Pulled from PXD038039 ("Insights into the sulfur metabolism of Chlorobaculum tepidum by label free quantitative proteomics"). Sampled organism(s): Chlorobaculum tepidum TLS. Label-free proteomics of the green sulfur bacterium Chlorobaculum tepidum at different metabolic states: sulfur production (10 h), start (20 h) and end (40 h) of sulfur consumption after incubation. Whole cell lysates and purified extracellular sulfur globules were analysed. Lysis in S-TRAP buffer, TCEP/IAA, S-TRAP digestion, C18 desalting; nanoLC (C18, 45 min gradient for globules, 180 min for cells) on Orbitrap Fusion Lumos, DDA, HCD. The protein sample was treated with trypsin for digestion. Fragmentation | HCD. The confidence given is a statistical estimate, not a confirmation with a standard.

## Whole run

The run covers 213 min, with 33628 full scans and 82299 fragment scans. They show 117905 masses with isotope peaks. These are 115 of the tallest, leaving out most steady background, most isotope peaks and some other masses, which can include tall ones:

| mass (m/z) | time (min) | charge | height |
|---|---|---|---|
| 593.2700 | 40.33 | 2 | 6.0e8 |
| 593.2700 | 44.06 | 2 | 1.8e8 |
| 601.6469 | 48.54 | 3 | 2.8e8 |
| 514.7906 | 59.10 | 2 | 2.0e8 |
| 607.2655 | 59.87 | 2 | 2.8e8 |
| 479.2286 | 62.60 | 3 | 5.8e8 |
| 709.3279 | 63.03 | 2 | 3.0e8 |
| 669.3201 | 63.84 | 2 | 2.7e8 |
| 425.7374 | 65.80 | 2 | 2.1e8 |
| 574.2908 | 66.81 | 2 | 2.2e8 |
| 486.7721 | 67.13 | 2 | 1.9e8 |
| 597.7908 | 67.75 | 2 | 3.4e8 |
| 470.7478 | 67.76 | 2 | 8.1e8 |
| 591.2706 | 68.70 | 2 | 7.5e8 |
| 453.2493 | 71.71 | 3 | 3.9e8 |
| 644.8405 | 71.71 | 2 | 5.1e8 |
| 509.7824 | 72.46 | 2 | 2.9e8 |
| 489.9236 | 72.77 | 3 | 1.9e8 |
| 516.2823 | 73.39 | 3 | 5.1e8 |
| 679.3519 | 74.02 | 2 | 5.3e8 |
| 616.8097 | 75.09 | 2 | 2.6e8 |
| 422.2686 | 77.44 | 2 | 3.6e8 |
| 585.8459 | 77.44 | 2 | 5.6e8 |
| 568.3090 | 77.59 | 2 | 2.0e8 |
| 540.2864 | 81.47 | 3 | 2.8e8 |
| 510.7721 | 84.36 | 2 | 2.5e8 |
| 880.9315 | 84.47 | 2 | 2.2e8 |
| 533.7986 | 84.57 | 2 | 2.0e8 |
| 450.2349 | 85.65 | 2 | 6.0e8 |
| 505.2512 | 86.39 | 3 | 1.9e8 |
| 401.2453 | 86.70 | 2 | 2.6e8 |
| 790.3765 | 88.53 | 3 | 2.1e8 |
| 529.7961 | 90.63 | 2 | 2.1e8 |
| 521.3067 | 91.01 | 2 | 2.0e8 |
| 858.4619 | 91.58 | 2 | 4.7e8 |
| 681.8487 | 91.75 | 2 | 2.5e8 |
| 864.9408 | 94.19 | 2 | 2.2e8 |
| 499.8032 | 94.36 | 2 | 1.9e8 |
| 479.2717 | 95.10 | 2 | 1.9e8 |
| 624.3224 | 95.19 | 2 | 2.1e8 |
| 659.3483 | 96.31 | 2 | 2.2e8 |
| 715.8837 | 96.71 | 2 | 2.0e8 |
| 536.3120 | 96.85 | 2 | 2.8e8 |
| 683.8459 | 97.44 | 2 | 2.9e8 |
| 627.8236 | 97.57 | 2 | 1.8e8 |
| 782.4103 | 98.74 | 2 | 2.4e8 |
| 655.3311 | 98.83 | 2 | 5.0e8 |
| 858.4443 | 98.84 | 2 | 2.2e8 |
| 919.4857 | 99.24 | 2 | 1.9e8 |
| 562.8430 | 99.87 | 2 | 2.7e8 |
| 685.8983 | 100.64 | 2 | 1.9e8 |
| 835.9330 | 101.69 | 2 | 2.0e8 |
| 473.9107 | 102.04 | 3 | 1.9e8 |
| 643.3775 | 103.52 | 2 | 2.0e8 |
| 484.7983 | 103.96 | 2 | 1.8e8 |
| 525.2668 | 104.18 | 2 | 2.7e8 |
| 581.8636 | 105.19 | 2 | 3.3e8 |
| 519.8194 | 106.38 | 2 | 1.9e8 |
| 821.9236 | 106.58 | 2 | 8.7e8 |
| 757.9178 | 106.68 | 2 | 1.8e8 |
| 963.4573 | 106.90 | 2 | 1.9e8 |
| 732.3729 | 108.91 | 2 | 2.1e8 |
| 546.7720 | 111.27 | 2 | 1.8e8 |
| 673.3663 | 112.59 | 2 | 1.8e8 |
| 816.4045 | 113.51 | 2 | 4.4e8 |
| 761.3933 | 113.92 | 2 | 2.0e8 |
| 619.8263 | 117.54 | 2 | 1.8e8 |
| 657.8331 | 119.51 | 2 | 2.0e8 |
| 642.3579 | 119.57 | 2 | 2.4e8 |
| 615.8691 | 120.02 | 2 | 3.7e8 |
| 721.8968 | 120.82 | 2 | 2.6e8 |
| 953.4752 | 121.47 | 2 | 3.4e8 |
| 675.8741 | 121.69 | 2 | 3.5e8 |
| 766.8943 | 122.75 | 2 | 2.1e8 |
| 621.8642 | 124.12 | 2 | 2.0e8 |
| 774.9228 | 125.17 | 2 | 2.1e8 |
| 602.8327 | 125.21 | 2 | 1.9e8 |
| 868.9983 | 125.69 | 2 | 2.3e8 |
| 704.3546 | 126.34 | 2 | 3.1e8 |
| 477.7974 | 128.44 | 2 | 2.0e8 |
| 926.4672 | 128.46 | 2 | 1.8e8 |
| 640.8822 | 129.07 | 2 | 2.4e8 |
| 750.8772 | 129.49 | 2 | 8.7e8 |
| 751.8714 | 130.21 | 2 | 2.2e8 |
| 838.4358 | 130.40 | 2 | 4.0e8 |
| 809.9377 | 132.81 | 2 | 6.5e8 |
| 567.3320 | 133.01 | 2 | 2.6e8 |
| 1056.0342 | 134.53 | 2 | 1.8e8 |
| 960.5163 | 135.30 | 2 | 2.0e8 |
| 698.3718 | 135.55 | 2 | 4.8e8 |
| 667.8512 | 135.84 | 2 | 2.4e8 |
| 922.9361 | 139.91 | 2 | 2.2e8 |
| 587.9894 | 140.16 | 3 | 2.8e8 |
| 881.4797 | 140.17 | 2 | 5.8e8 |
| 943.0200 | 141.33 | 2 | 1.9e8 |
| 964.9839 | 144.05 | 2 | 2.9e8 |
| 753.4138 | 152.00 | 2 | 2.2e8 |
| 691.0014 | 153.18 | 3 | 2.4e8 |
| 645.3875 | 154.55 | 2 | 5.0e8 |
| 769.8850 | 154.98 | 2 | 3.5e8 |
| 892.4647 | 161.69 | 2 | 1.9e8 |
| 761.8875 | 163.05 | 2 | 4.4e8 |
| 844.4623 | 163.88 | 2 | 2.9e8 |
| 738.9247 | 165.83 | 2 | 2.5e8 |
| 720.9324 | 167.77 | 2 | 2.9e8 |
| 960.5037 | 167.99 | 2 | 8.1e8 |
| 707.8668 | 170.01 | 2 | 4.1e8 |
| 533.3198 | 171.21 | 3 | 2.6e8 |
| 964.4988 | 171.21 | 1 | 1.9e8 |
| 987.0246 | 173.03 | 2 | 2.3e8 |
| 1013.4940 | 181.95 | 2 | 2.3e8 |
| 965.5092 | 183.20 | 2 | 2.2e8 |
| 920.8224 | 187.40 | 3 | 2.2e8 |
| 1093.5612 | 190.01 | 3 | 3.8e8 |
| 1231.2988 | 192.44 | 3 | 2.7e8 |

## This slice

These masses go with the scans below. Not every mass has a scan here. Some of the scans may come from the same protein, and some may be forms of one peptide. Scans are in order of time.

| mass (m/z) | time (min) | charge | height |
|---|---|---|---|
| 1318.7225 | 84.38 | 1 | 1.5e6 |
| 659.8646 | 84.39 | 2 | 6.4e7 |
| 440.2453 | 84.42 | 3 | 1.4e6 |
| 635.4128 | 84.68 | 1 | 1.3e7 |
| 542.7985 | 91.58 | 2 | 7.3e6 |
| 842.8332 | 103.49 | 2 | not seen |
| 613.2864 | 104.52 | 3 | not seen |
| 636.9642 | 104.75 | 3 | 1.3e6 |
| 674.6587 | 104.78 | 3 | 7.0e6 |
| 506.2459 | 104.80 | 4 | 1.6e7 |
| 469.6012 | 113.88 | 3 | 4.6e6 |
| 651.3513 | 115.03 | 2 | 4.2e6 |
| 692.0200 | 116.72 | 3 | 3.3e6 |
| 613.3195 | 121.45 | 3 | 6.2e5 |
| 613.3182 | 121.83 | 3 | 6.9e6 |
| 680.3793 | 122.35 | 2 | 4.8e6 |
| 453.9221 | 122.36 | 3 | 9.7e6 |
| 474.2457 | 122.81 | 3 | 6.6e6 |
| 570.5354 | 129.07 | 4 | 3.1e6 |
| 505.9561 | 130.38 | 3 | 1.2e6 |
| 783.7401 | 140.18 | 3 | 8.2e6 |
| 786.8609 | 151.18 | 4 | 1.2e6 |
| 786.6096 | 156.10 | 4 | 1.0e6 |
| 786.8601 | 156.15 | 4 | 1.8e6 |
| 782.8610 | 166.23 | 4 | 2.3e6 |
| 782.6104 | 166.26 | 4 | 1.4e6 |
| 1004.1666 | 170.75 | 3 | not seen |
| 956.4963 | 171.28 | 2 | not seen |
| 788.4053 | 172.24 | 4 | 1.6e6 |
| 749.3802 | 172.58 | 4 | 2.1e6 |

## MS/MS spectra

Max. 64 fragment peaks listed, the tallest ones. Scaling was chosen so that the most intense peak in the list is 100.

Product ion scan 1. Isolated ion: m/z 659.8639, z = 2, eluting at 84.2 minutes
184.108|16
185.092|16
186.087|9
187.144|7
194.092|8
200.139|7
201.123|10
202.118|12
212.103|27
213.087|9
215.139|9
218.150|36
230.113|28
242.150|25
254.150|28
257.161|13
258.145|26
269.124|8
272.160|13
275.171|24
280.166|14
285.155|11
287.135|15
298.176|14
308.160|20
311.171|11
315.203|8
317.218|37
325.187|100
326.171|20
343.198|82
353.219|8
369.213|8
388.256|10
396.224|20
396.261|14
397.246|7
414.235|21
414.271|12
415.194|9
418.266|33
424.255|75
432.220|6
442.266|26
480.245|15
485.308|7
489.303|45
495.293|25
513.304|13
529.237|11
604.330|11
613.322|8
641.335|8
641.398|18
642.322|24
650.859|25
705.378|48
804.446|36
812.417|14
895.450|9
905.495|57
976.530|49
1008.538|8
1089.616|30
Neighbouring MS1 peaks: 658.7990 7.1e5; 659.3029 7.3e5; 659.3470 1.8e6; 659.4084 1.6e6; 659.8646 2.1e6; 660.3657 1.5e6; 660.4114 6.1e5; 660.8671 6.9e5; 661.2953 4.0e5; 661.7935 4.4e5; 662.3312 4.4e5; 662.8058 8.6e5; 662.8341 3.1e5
Explained peaks: 325.187 b(3)-H2O | 343.198 b(3) | 905.495 y(8) | 976.530 y(9) | 705.378 y(6) | 489.303 y(4) | 804.446 y(7) | 1089.616 y(10) | 254.150 ATV-H2O internal | 230.113 b(2) | 212.103 b(2)-H2O | 258.145 y(2)-NH3 | 242.150 IQ internal | 650.859 parent-H2O 2+ | 275.171 y(2) | 414.235 b(4) | 396.224 b(4)-H2O | 326.171 b(3)-NH3 | 812.417 b(8)-H2O | 272.160 ATV internal | 257.161 y(2)-H2O | 202.118 a(2) | 604.330 y(5) | 388.256 y(3) | 201.123 TV internal | 213.087 b(2)-NH3 | 215.139 TL internal | 315.203 a(3) | 187.144 TL-CO internal
Rank 1: QTLATVTDTIQK
Confidence: 99%
Other contenders: none close

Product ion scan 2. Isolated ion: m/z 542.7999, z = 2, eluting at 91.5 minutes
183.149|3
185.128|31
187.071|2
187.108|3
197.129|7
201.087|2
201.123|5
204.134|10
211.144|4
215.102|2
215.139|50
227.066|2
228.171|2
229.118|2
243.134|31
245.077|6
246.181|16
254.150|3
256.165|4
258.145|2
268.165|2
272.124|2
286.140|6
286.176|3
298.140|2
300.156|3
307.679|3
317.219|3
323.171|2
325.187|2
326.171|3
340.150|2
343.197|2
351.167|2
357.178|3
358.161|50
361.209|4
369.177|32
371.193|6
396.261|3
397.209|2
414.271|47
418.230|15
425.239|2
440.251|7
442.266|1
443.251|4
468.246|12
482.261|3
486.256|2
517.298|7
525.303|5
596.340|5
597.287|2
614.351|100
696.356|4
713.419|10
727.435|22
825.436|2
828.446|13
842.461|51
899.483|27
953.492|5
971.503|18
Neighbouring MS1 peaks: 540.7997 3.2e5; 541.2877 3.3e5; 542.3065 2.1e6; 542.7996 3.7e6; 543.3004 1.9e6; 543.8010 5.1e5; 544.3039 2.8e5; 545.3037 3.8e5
Explained peaks: 614.351 y(6) | 842.461 y(8) | 215.139 a(2) | 358.161 b(3) | 369.177 PVGD internal | 243.134 b(2) | 727.435 y(7) | 971.503 y(9) | 246.181 y(2) | 418.230 y(4) | 468.246 PVGDV internal | 197.129 PV internal | 517.298 y(5) | 245.077 ED internal | 201.123 DL-CO internal | 596.340 y(6)-H2O | 953.492 y(9)-H2O | 211.144 LP internal | 361.209 y(3) | 254.150 PVG internal | 326.171 DLP internal | 187.108 DV-CO internal | 307.679 y(6) 2+ | 183.149 LP-CO internal | 272.124 VGD internal | 227.066 ED-H2O internal | 215.102 DV internal | 228.171 y(2)-H2O | 343.197 y(3)-H2O | 486.256 y(9) 2+ | 229.118 DL internal | 340.150 b(3)-H2O | 825.436 y(8)-NH3 | 425.239 DLPV internal
Rank 1: LEDLPVGDVK
Confidence: 99%
Other contenders: none close
Probably mixed in: ALADVAEPLGK/2 at m/z 542.31, with 185.128 b(2) | 204.134 y(2) | 256.165 b(3) | 317.219 y(3) | 371.193 b(4) | 414.271 y(4) | 713.419 y(7) | 828.446 y(8) | 899.483 y(9)

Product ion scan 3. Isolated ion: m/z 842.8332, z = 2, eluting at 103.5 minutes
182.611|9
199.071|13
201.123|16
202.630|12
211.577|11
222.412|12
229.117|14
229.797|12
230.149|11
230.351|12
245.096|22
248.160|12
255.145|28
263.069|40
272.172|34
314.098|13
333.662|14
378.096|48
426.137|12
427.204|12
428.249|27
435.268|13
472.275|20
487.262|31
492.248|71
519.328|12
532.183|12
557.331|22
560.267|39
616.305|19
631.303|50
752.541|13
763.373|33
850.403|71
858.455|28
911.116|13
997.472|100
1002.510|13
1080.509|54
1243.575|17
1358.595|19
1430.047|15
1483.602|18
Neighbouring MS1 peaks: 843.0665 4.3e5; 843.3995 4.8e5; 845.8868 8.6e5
Explained peaks: 997.472 y(8) | 850.403 y(7) | 1080.509 y(9)-CH4SO | 378.096 b(3) | 263.069 b(2) | 272.172 y(2) | 763.373 y(6) | 487.262 y(4) | 255.145 y(2)-NH3 | 1358.595 y(11)-CH4SO | 616.305 y(5) | 1243.575 y(10)-CH4SO | 199.071 b(2)-CH4SO | 314.098 b(3)-CH4SO
Rank 1: M[Oxidation]DDYM[Oxidation]FSFETNPR
Confidence: 99%
Other contenders: none close

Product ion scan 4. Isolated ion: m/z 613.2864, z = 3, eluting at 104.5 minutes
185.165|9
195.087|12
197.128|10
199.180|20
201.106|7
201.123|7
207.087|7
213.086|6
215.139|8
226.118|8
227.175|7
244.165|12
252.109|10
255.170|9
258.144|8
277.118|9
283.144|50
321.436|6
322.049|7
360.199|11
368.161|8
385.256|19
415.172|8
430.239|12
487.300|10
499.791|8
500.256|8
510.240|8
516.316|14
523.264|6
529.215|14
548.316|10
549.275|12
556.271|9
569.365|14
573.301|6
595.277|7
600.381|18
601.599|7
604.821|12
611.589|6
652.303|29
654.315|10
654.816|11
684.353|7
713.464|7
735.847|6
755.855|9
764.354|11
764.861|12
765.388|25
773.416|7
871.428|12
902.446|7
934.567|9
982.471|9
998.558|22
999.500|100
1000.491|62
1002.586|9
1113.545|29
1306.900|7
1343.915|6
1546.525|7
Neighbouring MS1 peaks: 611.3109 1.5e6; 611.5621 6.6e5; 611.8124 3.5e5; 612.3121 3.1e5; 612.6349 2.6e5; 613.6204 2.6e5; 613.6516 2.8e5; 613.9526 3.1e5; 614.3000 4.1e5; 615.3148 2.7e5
Explained peaks: 999.500 y(8) | 283.144 a(2) | 1113.545 y(9) | 652.303 y(5) | 765.388 y(6) | 764.861 y(13) 2+ isotope | 764.354 y(13) 2+ | 360.199 y(3) | 654.816 y(11) 2+ isotope | 654.315 y(11) 2+ | 982.471 y(8)-NH3 | 415.172 GYGH internal | 368.161 b(3) | 500.256 y(8) 2+ | 902.446 y(7) | 735.847 y(12) 2+
Rank 1: FYGYGHNPHLYEGQR
Confidence: 99%
Other contenders: none close

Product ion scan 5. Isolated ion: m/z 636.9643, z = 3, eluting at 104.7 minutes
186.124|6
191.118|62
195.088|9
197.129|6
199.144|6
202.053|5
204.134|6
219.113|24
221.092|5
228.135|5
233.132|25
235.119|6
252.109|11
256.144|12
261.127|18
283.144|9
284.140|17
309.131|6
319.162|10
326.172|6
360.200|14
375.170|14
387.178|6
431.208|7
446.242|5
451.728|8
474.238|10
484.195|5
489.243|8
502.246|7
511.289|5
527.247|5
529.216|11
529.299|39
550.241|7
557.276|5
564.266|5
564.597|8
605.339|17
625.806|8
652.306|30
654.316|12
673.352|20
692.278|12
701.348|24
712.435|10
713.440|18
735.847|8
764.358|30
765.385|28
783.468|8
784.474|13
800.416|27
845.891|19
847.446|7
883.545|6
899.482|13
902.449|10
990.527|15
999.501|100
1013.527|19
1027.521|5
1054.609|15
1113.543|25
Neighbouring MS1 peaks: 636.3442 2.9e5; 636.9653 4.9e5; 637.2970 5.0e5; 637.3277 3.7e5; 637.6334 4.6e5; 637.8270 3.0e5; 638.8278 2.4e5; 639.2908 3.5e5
Compared with scan 4, the neutral mass is about 71.03 Da heavier. The peaks in common include that scan's y(5), y(6), y(7), y(8), y(9), y(11) 2+, y(12) 2+ and y(13) 2+.
Explained peaks: 999.501 y(8) | 191.118 a(2) | 652.306 y(5) | 764.358 y(13) 2+ | 765.385 y(6) | 1113.543 y(9) | 219.113 b(2) | 845.891 y(14) 2+ | 360.200 y(3) | 654.316 y(11) 2+ | 252.109 HN internal | 902.449 y(7) | 195.088 GH internal | 489.243 y(4) | 451.728 y(7) 2+ | 625.806 y(10) 2+ | 735.847 y(12) 2+ | 564.597 y(14) 3+ isotope | 235.119 PH internal | 309.131 GHN internal | 221.092 YG internal | 564.266 y(14) 3+ | 557.276 y(9) 2+
Rank 1: AFYGYGHNPHLYEGQR
Confidence: 99%
Other contenders: none close

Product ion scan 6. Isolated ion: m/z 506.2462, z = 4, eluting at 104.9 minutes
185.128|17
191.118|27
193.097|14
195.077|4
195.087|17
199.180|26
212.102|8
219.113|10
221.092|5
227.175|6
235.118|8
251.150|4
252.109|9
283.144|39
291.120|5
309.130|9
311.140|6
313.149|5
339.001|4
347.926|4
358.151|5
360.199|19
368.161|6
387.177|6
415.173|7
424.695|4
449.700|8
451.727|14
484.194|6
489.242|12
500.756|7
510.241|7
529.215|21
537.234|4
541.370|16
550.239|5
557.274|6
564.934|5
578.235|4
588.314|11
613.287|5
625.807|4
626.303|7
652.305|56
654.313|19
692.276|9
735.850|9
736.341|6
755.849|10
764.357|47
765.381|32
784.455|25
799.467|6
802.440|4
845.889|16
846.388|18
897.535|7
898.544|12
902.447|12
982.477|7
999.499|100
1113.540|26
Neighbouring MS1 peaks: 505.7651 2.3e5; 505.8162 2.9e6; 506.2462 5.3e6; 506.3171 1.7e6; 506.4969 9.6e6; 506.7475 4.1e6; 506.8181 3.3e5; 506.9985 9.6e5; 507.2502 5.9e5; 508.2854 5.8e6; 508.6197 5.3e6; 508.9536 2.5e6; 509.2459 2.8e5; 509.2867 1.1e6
Relative to scan 5, this peptide measures about 113.08 Da heavier. Recurring here: that scan's y(8), y(9), y(9) 2+, y(10) 2+, y(11) 2+, y(12) 2+, y(13) 2+ and y(14) 2+.
Explained peaks: 999.499 y(8) | 652.305 y(5) | 764.357 y(13) 2+ | 283.144 FY-CO internal | 765.381 y(6) | 191.118 AF-CO internal | 1113.540 y(9) | 360.199 y(3) | 654.313 y(11) 2+ | 846.388 y(14) 2+ isotope | 195.087 GH internal | 185.128 b(2) | 845.889 y(14) 2+ | 451.727 y(7) 2+ | 193.097 YG-CO internal | 902.447 y(7) | 489.242 y(4) | 219.113 AF internal | 755.849 y(13)-NH3 2+ | 735.850 y(12) 2+ | 309.130 GHN internal | 252.109 HN internal | 235.118 PH internal | 212.102 NP internal | 982.477 y(8)-NH3 | 415.173 GYGH internal | 368.161 FYG internal | 311.140 FY internal | 557.274 y(9) 2+ | 613.287 y(15) 3+ | 221.092 YG internal | 358.151 YGH internal | 625.807 y(10) 2+ | 251.150 HL internal
Rank 1: LAFYGYGHNPHLYEGQR
Confidence: 99%
Other contenders: none close

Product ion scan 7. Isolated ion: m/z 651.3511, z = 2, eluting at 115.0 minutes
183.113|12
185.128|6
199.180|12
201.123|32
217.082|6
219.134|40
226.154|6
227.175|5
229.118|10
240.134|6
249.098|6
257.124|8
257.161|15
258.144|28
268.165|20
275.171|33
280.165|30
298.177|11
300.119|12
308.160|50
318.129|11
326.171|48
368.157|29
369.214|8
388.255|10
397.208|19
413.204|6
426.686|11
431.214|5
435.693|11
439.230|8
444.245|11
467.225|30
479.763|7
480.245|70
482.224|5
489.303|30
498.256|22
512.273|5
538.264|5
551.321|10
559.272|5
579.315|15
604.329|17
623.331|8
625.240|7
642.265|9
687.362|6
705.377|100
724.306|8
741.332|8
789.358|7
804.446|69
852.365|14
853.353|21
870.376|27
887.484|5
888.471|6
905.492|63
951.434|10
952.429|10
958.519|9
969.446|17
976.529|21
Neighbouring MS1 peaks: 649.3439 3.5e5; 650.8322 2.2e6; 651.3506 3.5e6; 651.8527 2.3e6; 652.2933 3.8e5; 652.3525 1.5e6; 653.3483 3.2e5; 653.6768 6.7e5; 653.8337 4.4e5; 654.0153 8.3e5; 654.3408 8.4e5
Against scan 1, the neutral mass is about 17.03 Da lighter. Shared peaks include scan 1's y(2), y(3), y(4), y(5), y(6), y(7), y(8) and y(9). Shifted by that mass: that scan's b(3) to 326.171, b(4) to 397.208.
Explained peaks: 705.377 y(6) | 480.245 b(5)-H2O | 804.446 y(7) | 905.492 y(8) | 308.160 b(3)-H2O | 326.171 b(3) | 275.171 y(2) | 201.123 TV internal | 489.303 y(4) | 258.144 y(2)-NH3 | 498.256 b(5) | 976.529 y(9) | 397.208 b(4) | 604.329 y(5) | 579.315 b(6)-H2O | 257.161 y(2)-H2O | 300.119 TDT-H2O internal | 183.113 TV-H2O internal | 318.129 TDT internal | 298.177 a(3) | 444.245 y(8)-H2O 2+ | 388.255 y(3) | 958.519 y(9)-H2O | 369.214 a(4) | 479.763 y(9)-H2O 2+ | 185.128 LA internal | 687.362 y(6)-H2O | 217.082 TD internal | 888.471 y(8)-NH3 | 431.214 TDTI internal | 887.484 y(8)-H2O
Rank 1: [Gln->pyro-Glu]-QTLATVTDTIQK
Confidence: 99%
Other contenders: none close
Probably mixed in: QHM[Oxidation]TQVEVLSL/2 at m/z 650.83, with 219.134 y(2) | 642.265 b(5) | 741.332 b(6) | 870.376 b(7) | 969.446 b(8)

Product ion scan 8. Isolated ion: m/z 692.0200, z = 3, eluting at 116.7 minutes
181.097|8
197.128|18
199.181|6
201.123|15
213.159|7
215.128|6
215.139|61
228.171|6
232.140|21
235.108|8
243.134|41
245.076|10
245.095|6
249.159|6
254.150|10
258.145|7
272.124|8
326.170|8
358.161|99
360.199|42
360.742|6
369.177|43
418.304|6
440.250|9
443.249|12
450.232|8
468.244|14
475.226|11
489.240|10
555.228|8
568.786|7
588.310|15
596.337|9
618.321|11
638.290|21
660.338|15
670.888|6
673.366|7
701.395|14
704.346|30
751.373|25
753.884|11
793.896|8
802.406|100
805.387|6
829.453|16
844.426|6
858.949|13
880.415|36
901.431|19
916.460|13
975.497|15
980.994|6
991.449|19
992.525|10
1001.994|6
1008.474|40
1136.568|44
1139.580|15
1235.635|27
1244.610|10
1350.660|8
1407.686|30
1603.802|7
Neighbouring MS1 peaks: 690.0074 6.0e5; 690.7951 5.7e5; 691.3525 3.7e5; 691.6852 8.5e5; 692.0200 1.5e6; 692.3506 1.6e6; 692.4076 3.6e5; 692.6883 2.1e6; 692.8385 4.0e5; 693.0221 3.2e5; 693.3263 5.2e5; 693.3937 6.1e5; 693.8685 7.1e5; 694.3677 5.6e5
Compared with scan 2, this peptide measures about 989.45 Da heavier. Recurring here: scan 2's b(2) and b(3). Moved by the same mass, divided by the ion's charge: scan 2's y(2) to 1235.635 (y(10) here), y(3) to 1350.660 (y(11) here), y(4) to 1407.686 (y(12) here), y(6) to 1603.802 (y(14) here), y(6) 2+ to 802.406 (y(14) 2+ here).
Explained peaks: 802.406 y(14) 2+ | 358.161 b(3) | 215.139 a(2) | 1136.568 y(9) | 369.177 PVGD internal | 360.199 y(3) | 243.134 b(2) | 1008.474 y(8) | 880.415 y(7) | 704.346 y(12) 2+ | 1407.686 y(12) | 1235.635 y(10) | 751.373 y(6) | 638.290 y(5) | 232.140 y(2) | 991.449 y(8)-NH3 | 197.128 PV internal | 468.244 PVGDV internal | 916.460 y(16) 2+ | 858.949 y(15) 2+ | 618.321 y(10) 2+ | 475.226 y(4) | 753.884 y(13) 2+ | 245.076 ED internal | 254.150 PVG internal | 596.337 PVGDVK internal | 1350.660 y(11) | 326.170 DLP internal | 793.896 y(14)-NH3 2+ | 272.124 VGD internal | 1603.802 y(14) | 568.786 y(9) 2+ | 228.171 VK internal
Rank 1: LEDLPVGDVKQELYDQGR
Confidence: 99%
Other contenders: none close
Probably mixed in: M[Oxidation]PFYQIVAADGR/2 at m/z 692.34, with 245.095 b(2) | 489.240 y(5) | 555.228 b(4) | 588.310 y(6) | 701.395 y(7) | 829.453 y(8) | 1139.580 y(10)

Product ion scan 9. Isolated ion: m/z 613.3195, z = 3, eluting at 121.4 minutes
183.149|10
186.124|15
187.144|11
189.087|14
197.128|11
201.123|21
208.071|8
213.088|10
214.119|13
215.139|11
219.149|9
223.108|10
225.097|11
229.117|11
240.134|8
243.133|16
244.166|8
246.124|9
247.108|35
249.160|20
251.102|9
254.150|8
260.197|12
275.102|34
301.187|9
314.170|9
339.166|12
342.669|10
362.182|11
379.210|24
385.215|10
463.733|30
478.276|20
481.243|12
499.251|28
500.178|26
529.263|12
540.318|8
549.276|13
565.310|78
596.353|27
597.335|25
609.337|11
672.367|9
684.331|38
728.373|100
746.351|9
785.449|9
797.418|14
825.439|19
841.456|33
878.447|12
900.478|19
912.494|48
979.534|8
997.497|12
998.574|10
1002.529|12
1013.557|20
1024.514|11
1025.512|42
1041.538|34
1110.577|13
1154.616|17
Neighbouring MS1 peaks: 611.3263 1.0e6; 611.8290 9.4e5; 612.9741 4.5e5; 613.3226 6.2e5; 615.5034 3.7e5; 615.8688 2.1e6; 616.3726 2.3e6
Explained peaks: 728.373 y(6) | 565.310 y(5) | 912.494 y(8) | 684.331 b(6) | 1041.538 y(9) | 841.456 y(7) | 463.733 b(8) 2+ | 499.251 b(9) 2+ | 379.210 y(3) | 478.276 y(4) | 825.439 y(14) 2+ | 1154.616 y(10) | 243.133 LE internal | 797.418 b(7) | 189.087 b(2) | 1110.577 b(10) | 529.263 b(5)-H2O | 997.497 b(9) | 362.182 y(3)-NH3 | 215.139 LE-CO internal | 1024.514 y(9)-NH3 | 342.669 b(6) 2+ | 223.108 YS-CO internal | 314.170 LEA internal | 251.102 YS internal
Rank 1: STTKEHLEALYSVGFR
Confidence: 99%
Other contenders: none close

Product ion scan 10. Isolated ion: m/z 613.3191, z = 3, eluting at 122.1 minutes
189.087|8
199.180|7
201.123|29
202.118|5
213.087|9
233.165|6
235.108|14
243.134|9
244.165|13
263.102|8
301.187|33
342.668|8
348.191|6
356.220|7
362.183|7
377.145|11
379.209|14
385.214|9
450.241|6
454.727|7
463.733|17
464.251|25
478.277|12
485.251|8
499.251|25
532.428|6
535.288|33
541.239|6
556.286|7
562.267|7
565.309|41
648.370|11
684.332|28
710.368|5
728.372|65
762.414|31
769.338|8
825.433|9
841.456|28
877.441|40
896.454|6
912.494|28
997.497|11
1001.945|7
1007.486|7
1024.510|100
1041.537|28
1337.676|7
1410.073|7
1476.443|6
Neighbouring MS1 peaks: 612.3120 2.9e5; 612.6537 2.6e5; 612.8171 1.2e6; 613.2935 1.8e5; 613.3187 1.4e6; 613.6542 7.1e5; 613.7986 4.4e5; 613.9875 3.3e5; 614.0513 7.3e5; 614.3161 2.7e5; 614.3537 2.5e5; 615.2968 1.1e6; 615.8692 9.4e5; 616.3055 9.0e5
The same precursor as scan 9. Shared peaks include that scan's y(3), y(4), y(5), y(6), y(7), y(8), y(9) and y(14) 2+.
Explained peaks: 1024.510 y(9)-NH3 | 728.372 y(6) | 565.309 y(5) | 841.456 y(7) | 912.494 y(8) | 1041.537 y(9) | 684.332 b(6) | 499.251 b(9) 2+ | 463.733 b(8) 2+ | 379.209 y(3) | 478.277 y(4) | 997.497 b(9) | 243.134 LE internal | 825.433 y(14) 2+ | 189.087 b(2) | 342.668 b(6) 2+ | 362.183 y(3)-NH3 | 454.727 b(8)-H2O 2+ | 710.368 y(6)-H2O
Rank 1: STTKEHLEALYSVGFR
Confidence: 99%
Other contenders: none close
Probably mixed in: SIFDNIAYGPK/2 at m/z 612.82, with 201.123 b(2) | 244.165 y(2) | 301.187 y(3) | 348.191 b(3) | 464.251 y(4) | 535.288 y(5) | 648.370 y(6) | 762.414 y(7) | 877.441 y(8)

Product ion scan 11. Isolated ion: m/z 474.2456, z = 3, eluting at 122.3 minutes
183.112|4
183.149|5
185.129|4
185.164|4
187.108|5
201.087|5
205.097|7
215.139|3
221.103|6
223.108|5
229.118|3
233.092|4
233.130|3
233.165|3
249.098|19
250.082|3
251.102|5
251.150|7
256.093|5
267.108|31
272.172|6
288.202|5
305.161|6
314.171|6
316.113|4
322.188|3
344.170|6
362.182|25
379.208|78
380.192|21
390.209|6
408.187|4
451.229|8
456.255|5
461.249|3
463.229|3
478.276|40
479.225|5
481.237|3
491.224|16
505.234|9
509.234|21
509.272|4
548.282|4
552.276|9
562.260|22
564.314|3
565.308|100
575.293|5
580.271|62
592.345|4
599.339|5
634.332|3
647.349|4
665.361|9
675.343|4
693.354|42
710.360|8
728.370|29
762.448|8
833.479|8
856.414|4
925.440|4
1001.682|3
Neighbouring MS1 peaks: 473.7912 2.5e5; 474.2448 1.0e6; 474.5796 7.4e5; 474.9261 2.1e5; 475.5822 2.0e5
Against scan 10, this peptide measures about 417.22 Da lighter. Shared peaks include scan 10's y(3), y(4), y(5) and y(6). Shifted by that mass: that scan's b(6) to 267.108 (b(2) here), b(9) to 580.271 (b(5) here).
Explained peaks: 565.308 y(5) | 379.208 y(3) | 580.271 b(5) | 693.354 b(6) | 478.276 y(4) | 267.108 b(2) | 728.370 y(6) | 362.182 b(3)-H2O | 562.260 b(5)-H2O | 509.234 b(4) | 380.192 b(3) | 249.098 b(2)-H2O | 491.224 b(4)-H2O | 552.276 a(5) | 665.361 a(6) | 451.229 HLEA internal | 710.360 y(6)-H2O | 251.150 HL internal | 205.097 GF internal | 314.171 LEA internal | 305.161 y(2)-NH3 | 201.087 EA internal | 251.102 YS internal | 223.108 YS-CO internal | 187.108 SV internal | 675.343 b(6)-H2O | 856.414 b(7) | 233.092 YS-H2O internal | 185.129 AL internal | 925.440 b(8)-H2O | 548.282 y(5)-NH3 | 461.249 y(4)-NH3 | 322.188 y(2) | 481.237 a(4)
Rank 1: EHLEALYSVGFR
Confidence: 99%
Other contenders: none close

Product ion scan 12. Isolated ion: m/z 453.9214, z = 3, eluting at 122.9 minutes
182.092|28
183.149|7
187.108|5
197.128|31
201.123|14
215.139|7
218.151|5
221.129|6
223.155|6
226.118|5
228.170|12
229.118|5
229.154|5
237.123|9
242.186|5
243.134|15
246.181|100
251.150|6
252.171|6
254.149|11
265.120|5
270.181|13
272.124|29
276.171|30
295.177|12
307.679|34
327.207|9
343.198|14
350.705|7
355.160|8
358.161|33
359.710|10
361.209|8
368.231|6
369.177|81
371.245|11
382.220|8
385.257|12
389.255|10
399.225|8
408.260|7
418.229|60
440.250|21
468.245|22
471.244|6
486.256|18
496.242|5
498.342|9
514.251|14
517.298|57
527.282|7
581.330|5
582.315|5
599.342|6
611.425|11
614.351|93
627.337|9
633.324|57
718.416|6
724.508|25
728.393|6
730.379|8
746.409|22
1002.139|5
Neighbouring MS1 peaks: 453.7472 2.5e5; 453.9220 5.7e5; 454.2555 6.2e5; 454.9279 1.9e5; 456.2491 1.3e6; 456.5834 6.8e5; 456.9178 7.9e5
Relative to scan 2, this peptide measures about 275.16 Da heavier. Recurring here: scan 2's y(2), y(3), y(4), y(5), y(6), y(6) 2+ and y(9) 2+. Moved by the same mass: that scan's b(3) to 633.324 (b(5) here).
Explained peaks: 246.181 y(2) | 614.351 y(6) | 369.177 PVGD internal | 418.229 y(4) | 517.298 y(5) | 633.324 b(5) | 307.679 y(6) 2+ | 358.161 LED internal | 197.128 PV internal | 276.171 b(2) | 272.124 VGD internal | 746.409 b(6) | 468.245 PVGDV internal | 486.256 y(9) 2+ | 243.134 LE internal | 343.198 y(3)-H2O | 201.123 DL-CO internal | 228.170 y(2)-H2O | 254.149 PVG internal | 371.245 b(3)-H2O | 389.255 b(3) | 361.209 y(3) | 215.139 LE-CO internal | 471.244 LEDL internal | 728.393 b(6)-H2O | 718.416 a(6) | 242.186 KL internal | 229.154 y(2)-NH3 | 229.118 DL internal
Rank 1: FKLEDLPVGDVK
Confidence: 99%
Other contenders: none close

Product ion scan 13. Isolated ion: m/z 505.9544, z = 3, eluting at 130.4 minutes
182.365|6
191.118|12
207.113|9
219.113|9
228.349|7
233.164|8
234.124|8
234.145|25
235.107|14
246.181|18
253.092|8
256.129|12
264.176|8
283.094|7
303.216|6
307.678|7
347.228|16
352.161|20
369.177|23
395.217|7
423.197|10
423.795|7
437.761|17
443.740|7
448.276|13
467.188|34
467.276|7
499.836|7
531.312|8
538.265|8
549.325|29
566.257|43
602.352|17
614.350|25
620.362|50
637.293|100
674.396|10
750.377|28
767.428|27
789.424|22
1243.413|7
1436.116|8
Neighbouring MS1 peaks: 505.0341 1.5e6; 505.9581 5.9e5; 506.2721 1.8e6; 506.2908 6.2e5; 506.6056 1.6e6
Against scan 12, the neutral mass is about 156.10 Da heavier. Shared peaks include scan 12's y(2), y(6) and y(6) 2+. Shifted by that mass: scan 12's b(5) to 789.424 (b(6) here).
Explained peaks: 614.350 y(6) | 789.424 b(6) | 246.181 y(2) | 674.396 b(5) | 264.176 b(4)-H2O 2+ | 307.678 y(6) 2+ | 395.217 b(6) 2+
Rank 1: RFKLEDLPVGDVK
Confidence: 90%
Other contenders: none close
Probably mixed in: DVHDVALFATTLSK/3 at m/z 506.27, with 234.145 y(2) | 347.228 y(3) | 352.161 b(3) | 448.276 y(4) | 467.188 b(4) | 549.325 y(5) | 566.257 b(5) | 620.362 y(6) | 637.293 b(6) | 750.377 b(7) | 767.428 y(7)

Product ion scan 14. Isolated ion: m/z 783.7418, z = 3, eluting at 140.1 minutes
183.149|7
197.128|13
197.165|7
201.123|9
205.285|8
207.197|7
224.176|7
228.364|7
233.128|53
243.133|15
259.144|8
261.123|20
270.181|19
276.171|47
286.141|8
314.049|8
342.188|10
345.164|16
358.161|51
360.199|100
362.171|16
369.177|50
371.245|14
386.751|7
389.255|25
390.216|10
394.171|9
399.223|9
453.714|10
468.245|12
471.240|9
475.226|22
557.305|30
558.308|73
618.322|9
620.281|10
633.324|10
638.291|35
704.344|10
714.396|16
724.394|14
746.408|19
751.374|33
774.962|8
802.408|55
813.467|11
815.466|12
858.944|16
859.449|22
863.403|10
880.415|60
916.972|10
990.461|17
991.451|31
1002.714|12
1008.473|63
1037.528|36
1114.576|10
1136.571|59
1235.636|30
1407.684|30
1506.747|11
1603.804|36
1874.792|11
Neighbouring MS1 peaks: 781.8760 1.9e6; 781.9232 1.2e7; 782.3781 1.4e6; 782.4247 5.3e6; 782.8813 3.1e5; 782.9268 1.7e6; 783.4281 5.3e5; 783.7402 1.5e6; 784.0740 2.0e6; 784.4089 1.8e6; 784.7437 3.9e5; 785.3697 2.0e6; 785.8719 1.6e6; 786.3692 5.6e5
Compared with scan 8, the neutral mass is about 275.17 Da heavier. The peaks in common include that scan's y(9), y(10), y(10) 2+, y(12), y(12) 2+, y(14), y(14) 2+ and y(15) 2+. Moved by the same mass: scan 8's b(3) to 633.324 (b(5) here).
Explained peaks: 360.199 y(3) | 1008.473 y(8) | 880.415 y(7) | 1136.571 y(9) | 802.408 y(14) 2+ | 358.161 LED internal | 369.177 PVGD internal | 276.171 b(2) | 1037.528 y(18) 2+ | 1603.804 y(14) | 638.291 y(5) | 751.374 y(6) | 991.451 y(8)-NH3 | 1235.636 y(10) | 1407.684 y(12) | 389.255 b(3) | 475.226 y(4) | 859.449 y(15) 2+ isotope | 746.408 b(6) | 990.461 y(8)-H2O | 858.944 y(15) 2+ | 243.133 LE internal | 371.245 b(3)-H2O | 197.128 PV internal | 468.245 PVGDV internal | 1506.747 y(13) | 342.188 y(3)-H2O | 704.344 y(12) 2+ | 1114.576 b(10) | 633.324 b(5) | 620.281 y(5)-H2O | 618.322 y(10) 2+ | 259.144 b(2)-NH3
Rank 1: FKLEDLPVGDVKQELYDQGR
Confidence: 99%
Other contenders: none close

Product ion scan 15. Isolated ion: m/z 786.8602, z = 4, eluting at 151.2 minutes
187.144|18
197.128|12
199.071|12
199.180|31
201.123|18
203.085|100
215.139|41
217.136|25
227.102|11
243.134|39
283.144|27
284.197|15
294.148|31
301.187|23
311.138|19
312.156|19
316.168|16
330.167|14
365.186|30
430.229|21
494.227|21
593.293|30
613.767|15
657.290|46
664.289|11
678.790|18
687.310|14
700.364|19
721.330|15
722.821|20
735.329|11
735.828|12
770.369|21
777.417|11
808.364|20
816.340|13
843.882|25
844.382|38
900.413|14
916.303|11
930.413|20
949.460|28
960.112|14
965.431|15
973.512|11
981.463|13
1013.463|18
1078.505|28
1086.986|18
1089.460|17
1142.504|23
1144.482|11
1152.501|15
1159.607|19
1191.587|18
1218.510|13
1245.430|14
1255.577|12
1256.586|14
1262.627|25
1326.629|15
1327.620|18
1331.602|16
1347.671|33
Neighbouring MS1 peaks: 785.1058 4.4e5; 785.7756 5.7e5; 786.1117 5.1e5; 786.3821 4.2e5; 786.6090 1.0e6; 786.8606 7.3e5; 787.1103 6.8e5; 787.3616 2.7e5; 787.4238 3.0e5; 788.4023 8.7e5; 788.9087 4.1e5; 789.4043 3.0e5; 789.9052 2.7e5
Explained peaks: 203.085 b(2) | 657.290 y(5) | 294.148 y(2) | 365.186 y(3) | 593.293 y(5)-CH4SO | 949.460 y(9)-CH4SO | 1078.505 y(10)-CH4SO | 1262.627 y(12)-CH4SO | 301.187 y(3)-CH4SO | 1142.504 y(10) | 770.369 y(6) | 494.227 y(4) | 430.229 y(4)-CH4SO | 312.156 LES-H2O internal | 1013.463 y(9) | 1191.587 y(11)-CH4SO | 316.168 b(3) | 1326.629 y(12) | 330.167 LES internal | 1256.586 y(11) isotope | 900.413 y(24) 3+ | 1255.577 y(11) | 777.417 y(7)-CH4SO
Rank 1: AMLESIGYHEVGMDHFAIEGDALYEAM[Oxidation]K picked at isotope +1
Confidence: 90%
Other contenders: none close

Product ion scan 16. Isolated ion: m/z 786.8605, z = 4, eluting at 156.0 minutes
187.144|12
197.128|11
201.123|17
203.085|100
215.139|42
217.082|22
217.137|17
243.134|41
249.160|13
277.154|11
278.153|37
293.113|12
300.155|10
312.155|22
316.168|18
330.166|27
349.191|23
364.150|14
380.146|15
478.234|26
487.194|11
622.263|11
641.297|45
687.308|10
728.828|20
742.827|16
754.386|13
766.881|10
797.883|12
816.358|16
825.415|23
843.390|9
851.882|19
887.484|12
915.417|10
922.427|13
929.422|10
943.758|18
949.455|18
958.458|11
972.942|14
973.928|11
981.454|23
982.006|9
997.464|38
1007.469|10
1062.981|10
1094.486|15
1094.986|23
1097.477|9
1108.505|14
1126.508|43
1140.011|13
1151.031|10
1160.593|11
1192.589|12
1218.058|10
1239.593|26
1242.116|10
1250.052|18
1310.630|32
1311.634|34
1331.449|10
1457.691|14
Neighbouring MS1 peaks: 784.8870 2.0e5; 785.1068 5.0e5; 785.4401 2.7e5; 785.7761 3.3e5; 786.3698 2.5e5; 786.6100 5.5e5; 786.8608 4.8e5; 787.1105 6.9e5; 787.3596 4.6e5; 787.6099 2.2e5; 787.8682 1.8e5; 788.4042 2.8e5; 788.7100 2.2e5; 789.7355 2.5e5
Explained peaks: 203.085 b(2) | 641.297 y(5) | 1126.508 y(10) | 215.139 LE-CO internal | 243.134 LE internal | 997.464 y(9) | 278.153 y(2) | 1311.634 y(12) isotope | 1310.630 y(12) | 330.166 LES internal | 478.234 y(4) | 1239.593 y(11) | 825.415 y(7) | 349.191 y(3) | 217.082 ES internal | 312.155 LES-H2O internal | 1250.052 y(22) 2+ | 316.168 b(3) | 201.123 SI internal | 364.150 YEA internal | 1108.505 y(10)-H2O | 1457.691 y(13) | 249.160 LY-CO internal | 1140.011 y(20) 2+ | 754.386 y(6) | 922.427 y(8)-H2O | 797.883 y(14) 2+ | 293.113 YE internal | 277.154 LY internal | 487.194 GYHE internal | 300.155 IEG internal | 1218.058 y(22)-CH4SO 2+
Rank 1: AMLESIGYHEVGM[Oxidation]DHFAIEGDALYEAMK picked at isotope +1
Confidence: 98%
Other contenders: none close

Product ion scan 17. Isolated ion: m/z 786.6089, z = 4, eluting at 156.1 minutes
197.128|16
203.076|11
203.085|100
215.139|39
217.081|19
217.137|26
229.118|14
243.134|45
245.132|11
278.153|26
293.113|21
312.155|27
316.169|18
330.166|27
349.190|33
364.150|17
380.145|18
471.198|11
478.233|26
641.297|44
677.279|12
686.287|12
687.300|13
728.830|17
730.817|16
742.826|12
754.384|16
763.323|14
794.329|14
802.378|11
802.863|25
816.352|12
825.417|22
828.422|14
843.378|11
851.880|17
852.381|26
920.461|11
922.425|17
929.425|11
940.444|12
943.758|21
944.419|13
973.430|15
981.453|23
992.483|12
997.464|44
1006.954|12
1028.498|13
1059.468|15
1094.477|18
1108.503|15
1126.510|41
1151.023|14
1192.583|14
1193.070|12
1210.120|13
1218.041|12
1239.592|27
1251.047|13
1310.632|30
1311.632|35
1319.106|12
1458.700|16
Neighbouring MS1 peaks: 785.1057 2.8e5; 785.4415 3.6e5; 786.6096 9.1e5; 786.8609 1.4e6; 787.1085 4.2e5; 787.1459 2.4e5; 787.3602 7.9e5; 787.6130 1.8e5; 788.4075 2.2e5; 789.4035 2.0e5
Explained peaks: 203.085 b(2) | 641.297 y(5) | 997.464 y(9) | 1126.510 y(10) | 1311.632 y(12) isotope | 349.190 y(3) | 1310.632 y(12) | 330.166 LES internal | 312.155 LES-H2O internal | 1239.592 y(11) | 478.233 y(4) | 278.153 y(2) | 825.417 y(7) | 316.169 b(3) | 364.150 YEA internal | 754.384 y(6) | 1108.503 y(10)-H2O | 940.444 y(8) | 1006.954 y(18) 2+ | 471.198 DHFA internal
Rank 1: AMLESIGYHEVGM[Oxidation]DHFAIEGDALYEAMK
Confidence: 99%
Other contenders: none close

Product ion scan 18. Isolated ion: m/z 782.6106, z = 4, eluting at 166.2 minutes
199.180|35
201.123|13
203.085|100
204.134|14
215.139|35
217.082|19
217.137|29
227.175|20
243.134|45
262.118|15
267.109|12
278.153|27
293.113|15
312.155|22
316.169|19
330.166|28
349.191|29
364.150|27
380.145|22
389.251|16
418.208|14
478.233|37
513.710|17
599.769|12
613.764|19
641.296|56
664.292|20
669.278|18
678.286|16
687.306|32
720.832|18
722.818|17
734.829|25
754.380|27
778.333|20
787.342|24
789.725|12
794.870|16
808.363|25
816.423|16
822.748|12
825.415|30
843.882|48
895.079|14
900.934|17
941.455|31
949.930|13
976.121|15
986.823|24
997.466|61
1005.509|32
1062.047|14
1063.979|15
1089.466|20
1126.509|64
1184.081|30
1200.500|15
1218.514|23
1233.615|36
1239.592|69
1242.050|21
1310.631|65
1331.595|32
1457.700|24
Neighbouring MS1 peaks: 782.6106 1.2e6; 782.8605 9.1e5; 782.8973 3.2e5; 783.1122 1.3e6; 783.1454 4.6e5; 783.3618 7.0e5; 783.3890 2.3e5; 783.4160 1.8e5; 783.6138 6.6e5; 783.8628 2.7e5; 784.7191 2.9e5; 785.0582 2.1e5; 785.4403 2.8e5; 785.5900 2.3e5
Compared with scan 17, the neutral mass is about 15.99 Da lighter. Recurring here: that scan's y(4), y(5), y(6), y(7), y(9), y(10), y(11) and y(12).
Explained peaks: 203.085 b(2) | 1239.592 y(11) | 1310.631 y(12) | 1126.509 y(10) | 997.466 y(9) | 641.296 y(5) | 478.233 y(4) | 825.415 y(7) | 349.191 y(3) | 330.166 LES internal | 278.153 y(2) | 754.380 y(6) | 364.150 YEA internal | 1457.700 y(13) | 312.155 LES-H2O internal | 1242.050 y(22) 2+ | 316.169 b(3) | 720.832 y(13)-NH3 2+ | 895.079 y(24) 3+
Rank 1: AMLESIGYHEVGMDHFAIEGDALYEAMK
Confidence: 99%
Other contenders: none close

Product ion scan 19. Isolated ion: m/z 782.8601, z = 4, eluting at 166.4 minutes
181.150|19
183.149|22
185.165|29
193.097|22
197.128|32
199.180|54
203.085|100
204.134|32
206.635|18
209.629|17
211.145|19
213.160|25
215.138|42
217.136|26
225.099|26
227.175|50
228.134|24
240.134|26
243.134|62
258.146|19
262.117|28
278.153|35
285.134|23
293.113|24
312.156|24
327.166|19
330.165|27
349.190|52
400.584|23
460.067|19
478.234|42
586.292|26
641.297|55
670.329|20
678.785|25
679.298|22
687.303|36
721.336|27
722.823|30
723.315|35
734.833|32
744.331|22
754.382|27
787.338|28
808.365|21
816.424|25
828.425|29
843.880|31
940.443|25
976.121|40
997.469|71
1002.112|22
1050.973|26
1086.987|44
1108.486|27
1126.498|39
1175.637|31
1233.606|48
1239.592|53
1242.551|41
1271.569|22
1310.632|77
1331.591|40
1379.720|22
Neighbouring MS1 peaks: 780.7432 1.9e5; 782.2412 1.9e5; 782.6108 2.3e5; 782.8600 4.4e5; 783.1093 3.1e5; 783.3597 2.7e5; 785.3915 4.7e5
Explained peaks: 203.085 b(2) | 1310.632 y(12) | 997.469 y(9) | 641.297 y(5) | 1239.592 y(11) | 349.190 y(3) | 478.234 y(4) | 1126.498 y(10) | 278.153 y(2) | 754.382 y(6) | 330.165 LES internal | 1108.486 y(10)-H2O | 240.134 SIG-H2O internal | 940.443 y(8) | 312.156 LES-H2O internal | 258.146 SIG internal
Rank 1: AMLESIGYHEVGMDHFAIEGDALYEAMK picked at isotope +1
Confidence: 90%
Other contenders: none close

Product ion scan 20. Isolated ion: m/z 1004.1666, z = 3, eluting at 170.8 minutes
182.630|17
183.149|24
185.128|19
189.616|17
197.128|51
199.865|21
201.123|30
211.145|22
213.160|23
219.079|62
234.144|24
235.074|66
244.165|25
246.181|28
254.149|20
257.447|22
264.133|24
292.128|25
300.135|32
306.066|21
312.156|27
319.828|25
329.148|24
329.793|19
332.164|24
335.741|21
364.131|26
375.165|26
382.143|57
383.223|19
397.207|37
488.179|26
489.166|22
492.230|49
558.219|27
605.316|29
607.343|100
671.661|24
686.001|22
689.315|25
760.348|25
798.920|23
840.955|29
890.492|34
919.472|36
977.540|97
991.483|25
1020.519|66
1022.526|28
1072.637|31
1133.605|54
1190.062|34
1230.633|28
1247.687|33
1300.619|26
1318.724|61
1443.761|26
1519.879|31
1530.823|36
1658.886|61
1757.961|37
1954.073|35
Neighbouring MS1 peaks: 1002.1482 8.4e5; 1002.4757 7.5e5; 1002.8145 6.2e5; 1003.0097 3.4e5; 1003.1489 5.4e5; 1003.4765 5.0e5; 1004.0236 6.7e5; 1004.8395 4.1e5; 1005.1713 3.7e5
Explained peaks: 977.540 y(17) 2+ | 235.074 b(2) | 1658.886 y(14) | 382.143 b(3) | 1757.961 y(15) | 1530.823 y(13) | 1954.073 y(17) | 246.181 y(2) | 312.156 DPV internal | 375.165 b(4)-CH4SO | 364.131 b(3)-H2O | 292.128 SFG internal | 329.148 QAE internal
Rank 1: M[Oxidation]SFGIQDFDPVVQAEINRPQSFELVK
Confidence: 90%
Other contenders: none close
Probably mixed in: AM[Oxidation]LEDIAILTGGTVISEEK/2 at m/z 1003.52, with 219.079 b(2) | 332.164 b(3) | 492.230 y(4) | 605.316 y(5) | 689.315 b(6) | 919.472 y(9) | 1020.519 y(10) | 1133.605 y(11)

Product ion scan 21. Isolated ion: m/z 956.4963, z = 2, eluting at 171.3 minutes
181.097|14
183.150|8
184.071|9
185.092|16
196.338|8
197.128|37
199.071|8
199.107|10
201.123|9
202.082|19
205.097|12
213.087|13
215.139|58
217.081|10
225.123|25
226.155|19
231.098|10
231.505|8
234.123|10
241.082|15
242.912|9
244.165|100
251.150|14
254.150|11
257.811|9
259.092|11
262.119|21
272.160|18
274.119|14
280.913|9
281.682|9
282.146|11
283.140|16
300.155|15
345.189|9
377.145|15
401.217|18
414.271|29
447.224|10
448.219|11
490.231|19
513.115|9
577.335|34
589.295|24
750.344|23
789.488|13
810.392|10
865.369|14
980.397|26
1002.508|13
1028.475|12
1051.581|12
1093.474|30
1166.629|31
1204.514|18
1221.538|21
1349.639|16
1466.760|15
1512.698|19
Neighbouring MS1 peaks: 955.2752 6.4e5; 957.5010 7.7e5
Explained peaks: 244.165 y(2) | 215.139 a(2) | 577.335 y(5) | 414.271 y(4) | 225.123 b(2)-H2O | 490.231 NFDL internal | 226.155 y(2)-H2O | 272.160 a(3) | 300.155 b(3) | 377.145 NFD internal | 789.488 y(7) | 1051.581 y(9) | 448.219 FNSV internal | 282.146 b(3)-H2O | 447.224 b(4)
Rank 1: EIGFNSVNFDLVYGLPK
Confidence: 90%
Other contenders: none close

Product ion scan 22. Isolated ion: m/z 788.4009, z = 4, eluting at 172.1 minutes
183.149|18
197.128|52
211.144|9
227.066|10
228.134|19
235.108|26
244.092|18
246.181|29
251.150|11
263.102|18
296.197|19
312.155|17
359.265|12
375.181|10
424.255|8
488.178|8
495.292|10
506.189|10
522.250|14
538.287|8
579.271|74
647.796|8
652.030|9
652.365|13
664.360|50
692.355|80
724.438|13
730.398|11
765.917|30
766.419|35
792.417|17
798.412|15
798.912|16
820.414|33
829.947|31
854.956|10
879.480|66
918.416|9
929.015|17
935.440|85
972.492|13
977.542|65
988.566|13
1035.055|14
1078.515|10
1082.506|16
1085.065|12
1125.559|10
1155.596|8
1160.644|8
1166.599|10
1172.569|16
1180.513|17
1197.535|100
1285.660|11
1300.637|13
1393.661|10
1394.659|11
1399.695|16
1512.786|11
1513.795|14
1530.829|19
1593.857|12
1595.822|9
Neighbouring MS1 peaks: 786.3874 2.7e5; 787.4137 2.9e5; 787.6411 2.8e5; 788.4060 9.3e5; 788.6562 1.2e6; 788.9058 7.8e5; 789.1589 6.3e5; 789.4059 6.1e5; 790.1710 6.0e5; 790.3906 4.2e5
Against scan 20, the neutral mass is about 140.10 Da heavier. The peaks in common include that scan's y(2), y(13) and y(17) 2+. Moved by the same mass: scan 20's b(2) to 375.181 (b(3) here), b(3) to 522.250 (b(4) here).
Explained peaks: 1197.535 b(10) | 935.440 b(8) | 692.355 b(6) | 579.271 b(5) | 879.480 y(15) 2+ | 977.542 y(17) 2+ | 197.128 PV internal | 664.360 a(6) | 766.419 y(13) 2+ isotope | 820.414 b(7) | 829.947 y(14) 2+ | 765.917 y(13) 2+ | 246.181 y(2) | 235.108 SF internal | 296.197 PVV internal | 228.134 VQ internal | 1530.829 y(13) | 263.102 DF internal | 244.092 QD internal | 929.015 y(16) 2+ | 792.417 a(7) | 312.155 DPV internal | 1180.513 b(10)-NH3 | 1082.506 b(9) | 522.250 b(4) | 1513.795 y(13)-NH3 | 1035.055 y(18) 2+ | 652.365 y(17) 3+ isotope | 359.265 y(3) | 730.398 y(12) 2+ | 1394.659 b(12) isotope | 375.181 b(3) | 506.189 QDFD internal | 1393.661 b(12) | 495.292 PVVQA internal | 918.416 b(8)-NH3 | 652.030 y(17) 3+ | 424.255 PVVQ internal | 647.796 b(11) 2+
Rank 1: RMSFGIQDFDPVVQAEINRPQSFELVK
Confidence: 90%
Other contenders: none close

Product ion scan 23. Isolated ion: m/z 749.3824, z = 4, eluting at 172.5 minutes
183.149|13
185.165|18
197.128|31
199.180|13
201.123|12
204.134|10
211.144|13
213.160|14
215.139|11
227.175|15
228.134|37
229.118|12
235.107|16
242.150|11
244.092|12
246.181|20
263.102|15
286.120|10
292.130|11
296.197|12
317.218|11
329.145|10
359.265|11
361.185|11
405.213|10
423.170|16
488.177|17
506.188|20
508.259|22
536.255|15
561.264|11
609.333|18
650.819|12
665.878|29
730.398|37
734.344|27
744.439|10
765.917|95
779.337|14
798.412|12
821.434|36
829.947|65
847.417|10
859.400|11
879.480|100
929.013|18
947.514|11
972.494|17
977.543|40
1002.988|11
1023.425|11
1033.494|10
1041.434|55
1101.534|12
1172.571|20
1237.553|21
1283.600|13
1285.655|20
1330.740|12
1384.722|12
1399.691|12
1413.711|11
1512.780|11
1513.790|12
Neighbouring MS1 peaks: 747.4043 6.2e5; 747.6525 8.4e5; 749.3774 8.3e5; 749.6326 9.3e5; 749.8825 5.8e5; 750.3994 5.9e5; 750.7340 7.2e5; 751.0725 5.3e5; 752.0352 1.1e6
Against scan 22, this peptide measures about 156.07 Da lighter. Shared peaks include scan 22's y(2), y(3), y(12) 2+, y(13) 2+, y(14) 2+, y(15) 2+, y(16) 2+ and y(17) 2+.
Explained peaks: 879.480 y(15) 2+ | 765.917 y(13) 2+ | 829.947 y(14) 2+ | 1041.434 b(9) | 977.543 y(17) 2+ | 730.398 y(12) 2+ | 228.134 VQ internal | 821.434 y(14)-NH3 2+ | 197.128 PV internal | 665.878 y(11) 2+ | 508.259 a(5) | 1237.553 b(11) | 506.188 QDFD internal | 246.181 y(2) | 609.333 y(10) 2+ | 929.013 y(16) 2+ | 185.165 LV-CO internal | 423.170 b(4) | 235.107 SF internal | 263.102 DF internal | 536.255 b(5) | 779.337 b(7) | 213.160 LV internal | 1513.790 y(13)-NH3 | 296.197 PVV internal | 244.092 QD internal | 1330.740 y(11) | 242.150 IQ internal | 292.130 SFG internal | 947.514 y(8) | 359.265 y(3) | 1023.425 b(9)-H2O | 329.145 QAE internal | 405.213 SFGI internal
Rank 1: MSFGIQDFDPVVQAEINRPQSFELVK
Confidence: 99%
Other contenders: none close

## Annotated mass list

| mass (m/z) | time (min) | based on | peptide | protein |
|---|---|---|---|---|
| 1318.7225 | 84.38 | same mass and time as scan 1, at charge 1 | QTLATVTDTIQK | hemN |
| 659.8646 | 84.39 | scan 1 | QTLATVTDTIQK | hemN |
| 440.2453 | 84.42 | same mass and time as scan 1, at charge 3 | QTLATVTDTIQK | hemN |
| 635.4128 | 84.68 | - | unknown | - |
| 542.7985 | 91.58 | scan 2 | LEDLPVGDVK | hemN |
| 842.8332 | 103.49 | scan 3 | M[Oxidation]DDYM[Oxidation]FSFETNPR | hemN |
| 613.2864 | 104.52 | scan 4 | FYGYGHNPHLYEGQR | hemN |
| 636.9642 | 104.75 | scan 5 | AFYGYGHNPHLYEGQR | hemN |
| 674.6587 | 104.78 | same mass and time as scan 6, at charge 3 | LAFYGYGHNPHLYEGQR | hemN |
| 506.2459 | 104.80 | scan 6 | LAFYGYGHNPHLYEGQR | hemN |
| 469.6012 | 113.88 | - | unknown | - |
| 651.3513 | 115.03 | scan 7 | [Gln->pyro-Glu]-QTLATVTDTIQK | hemN |
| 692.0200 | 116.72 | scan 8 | LEDLPVGDVKQELYDQGR | hemN |
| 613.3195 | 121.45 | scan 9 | STTKEHLEALYSVGFR | hemN |
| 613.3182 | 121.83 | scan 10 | STTKEHLEALYSVGFR | hemN |
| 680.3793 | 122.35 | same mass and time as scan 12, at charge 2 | FKLEDLPVGDVK | hemN |
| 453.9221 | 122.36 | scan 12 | FKLEDLPVGDVK | hemN |
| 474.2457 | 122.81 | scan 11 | EHLEALYSVGFR | hemN |
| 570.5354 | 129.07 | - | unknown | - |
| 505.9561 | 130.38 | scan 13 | RFKLEDLPVGDVK | hemN |
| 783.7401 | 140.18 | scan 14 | FKLEDLPVGDVKQELYDQGR | hemN |
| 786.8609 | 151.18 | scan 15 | AMLESIGYHEVGMDHFAIEGDALYEAM[Oxidation]K picked at isotope +1 | hemN |
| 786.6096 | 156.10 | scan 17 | AMLESIGYHEVGM[Oxidation]DHFAIEGDALYEAMK | hemN |
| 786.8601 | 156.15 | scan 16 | AMLESIGYHEVGM[Oxidation]DHFAIEGDALYEAMK picked at isotope +1 | hemN |
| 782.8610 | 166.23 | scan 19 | AMLESIGYHEVGMDHFAIEGDALYEAMK picked at isotope +1 | hemN |
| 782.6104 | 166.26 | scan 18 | AMLESIGYHEVGMDHFAIEGDALYEAMK | hemN |
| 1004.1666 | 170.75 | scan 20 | M[Oxidation]SFGIQDFDPVVQAEINRPQSFELVK | hemN |
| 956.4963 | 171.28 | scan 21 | EIGFNSVNFDLVYGLPK | hemN |
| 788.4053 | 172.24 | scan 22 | RMSFGIQDFDPVVQAEINRPQSFELVK | hemN |
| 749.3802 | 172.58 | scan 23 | MSFGIQDFDPVVQAEINRPQSFELVK | hemN |

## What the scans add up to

- Scans 1, 2, 3, 4, 5, 6, 7, 8, 9, 10, 11, 12, 13, 14, 15, 16, 17, 18, 19, 20, 21, 22 and 23: 16 peptides of Coproporphyrinogen-III oxidase (hemN, Q8KFF5). These scans cover residues 141-196, 204-232 and 241-306 of its 476 residues.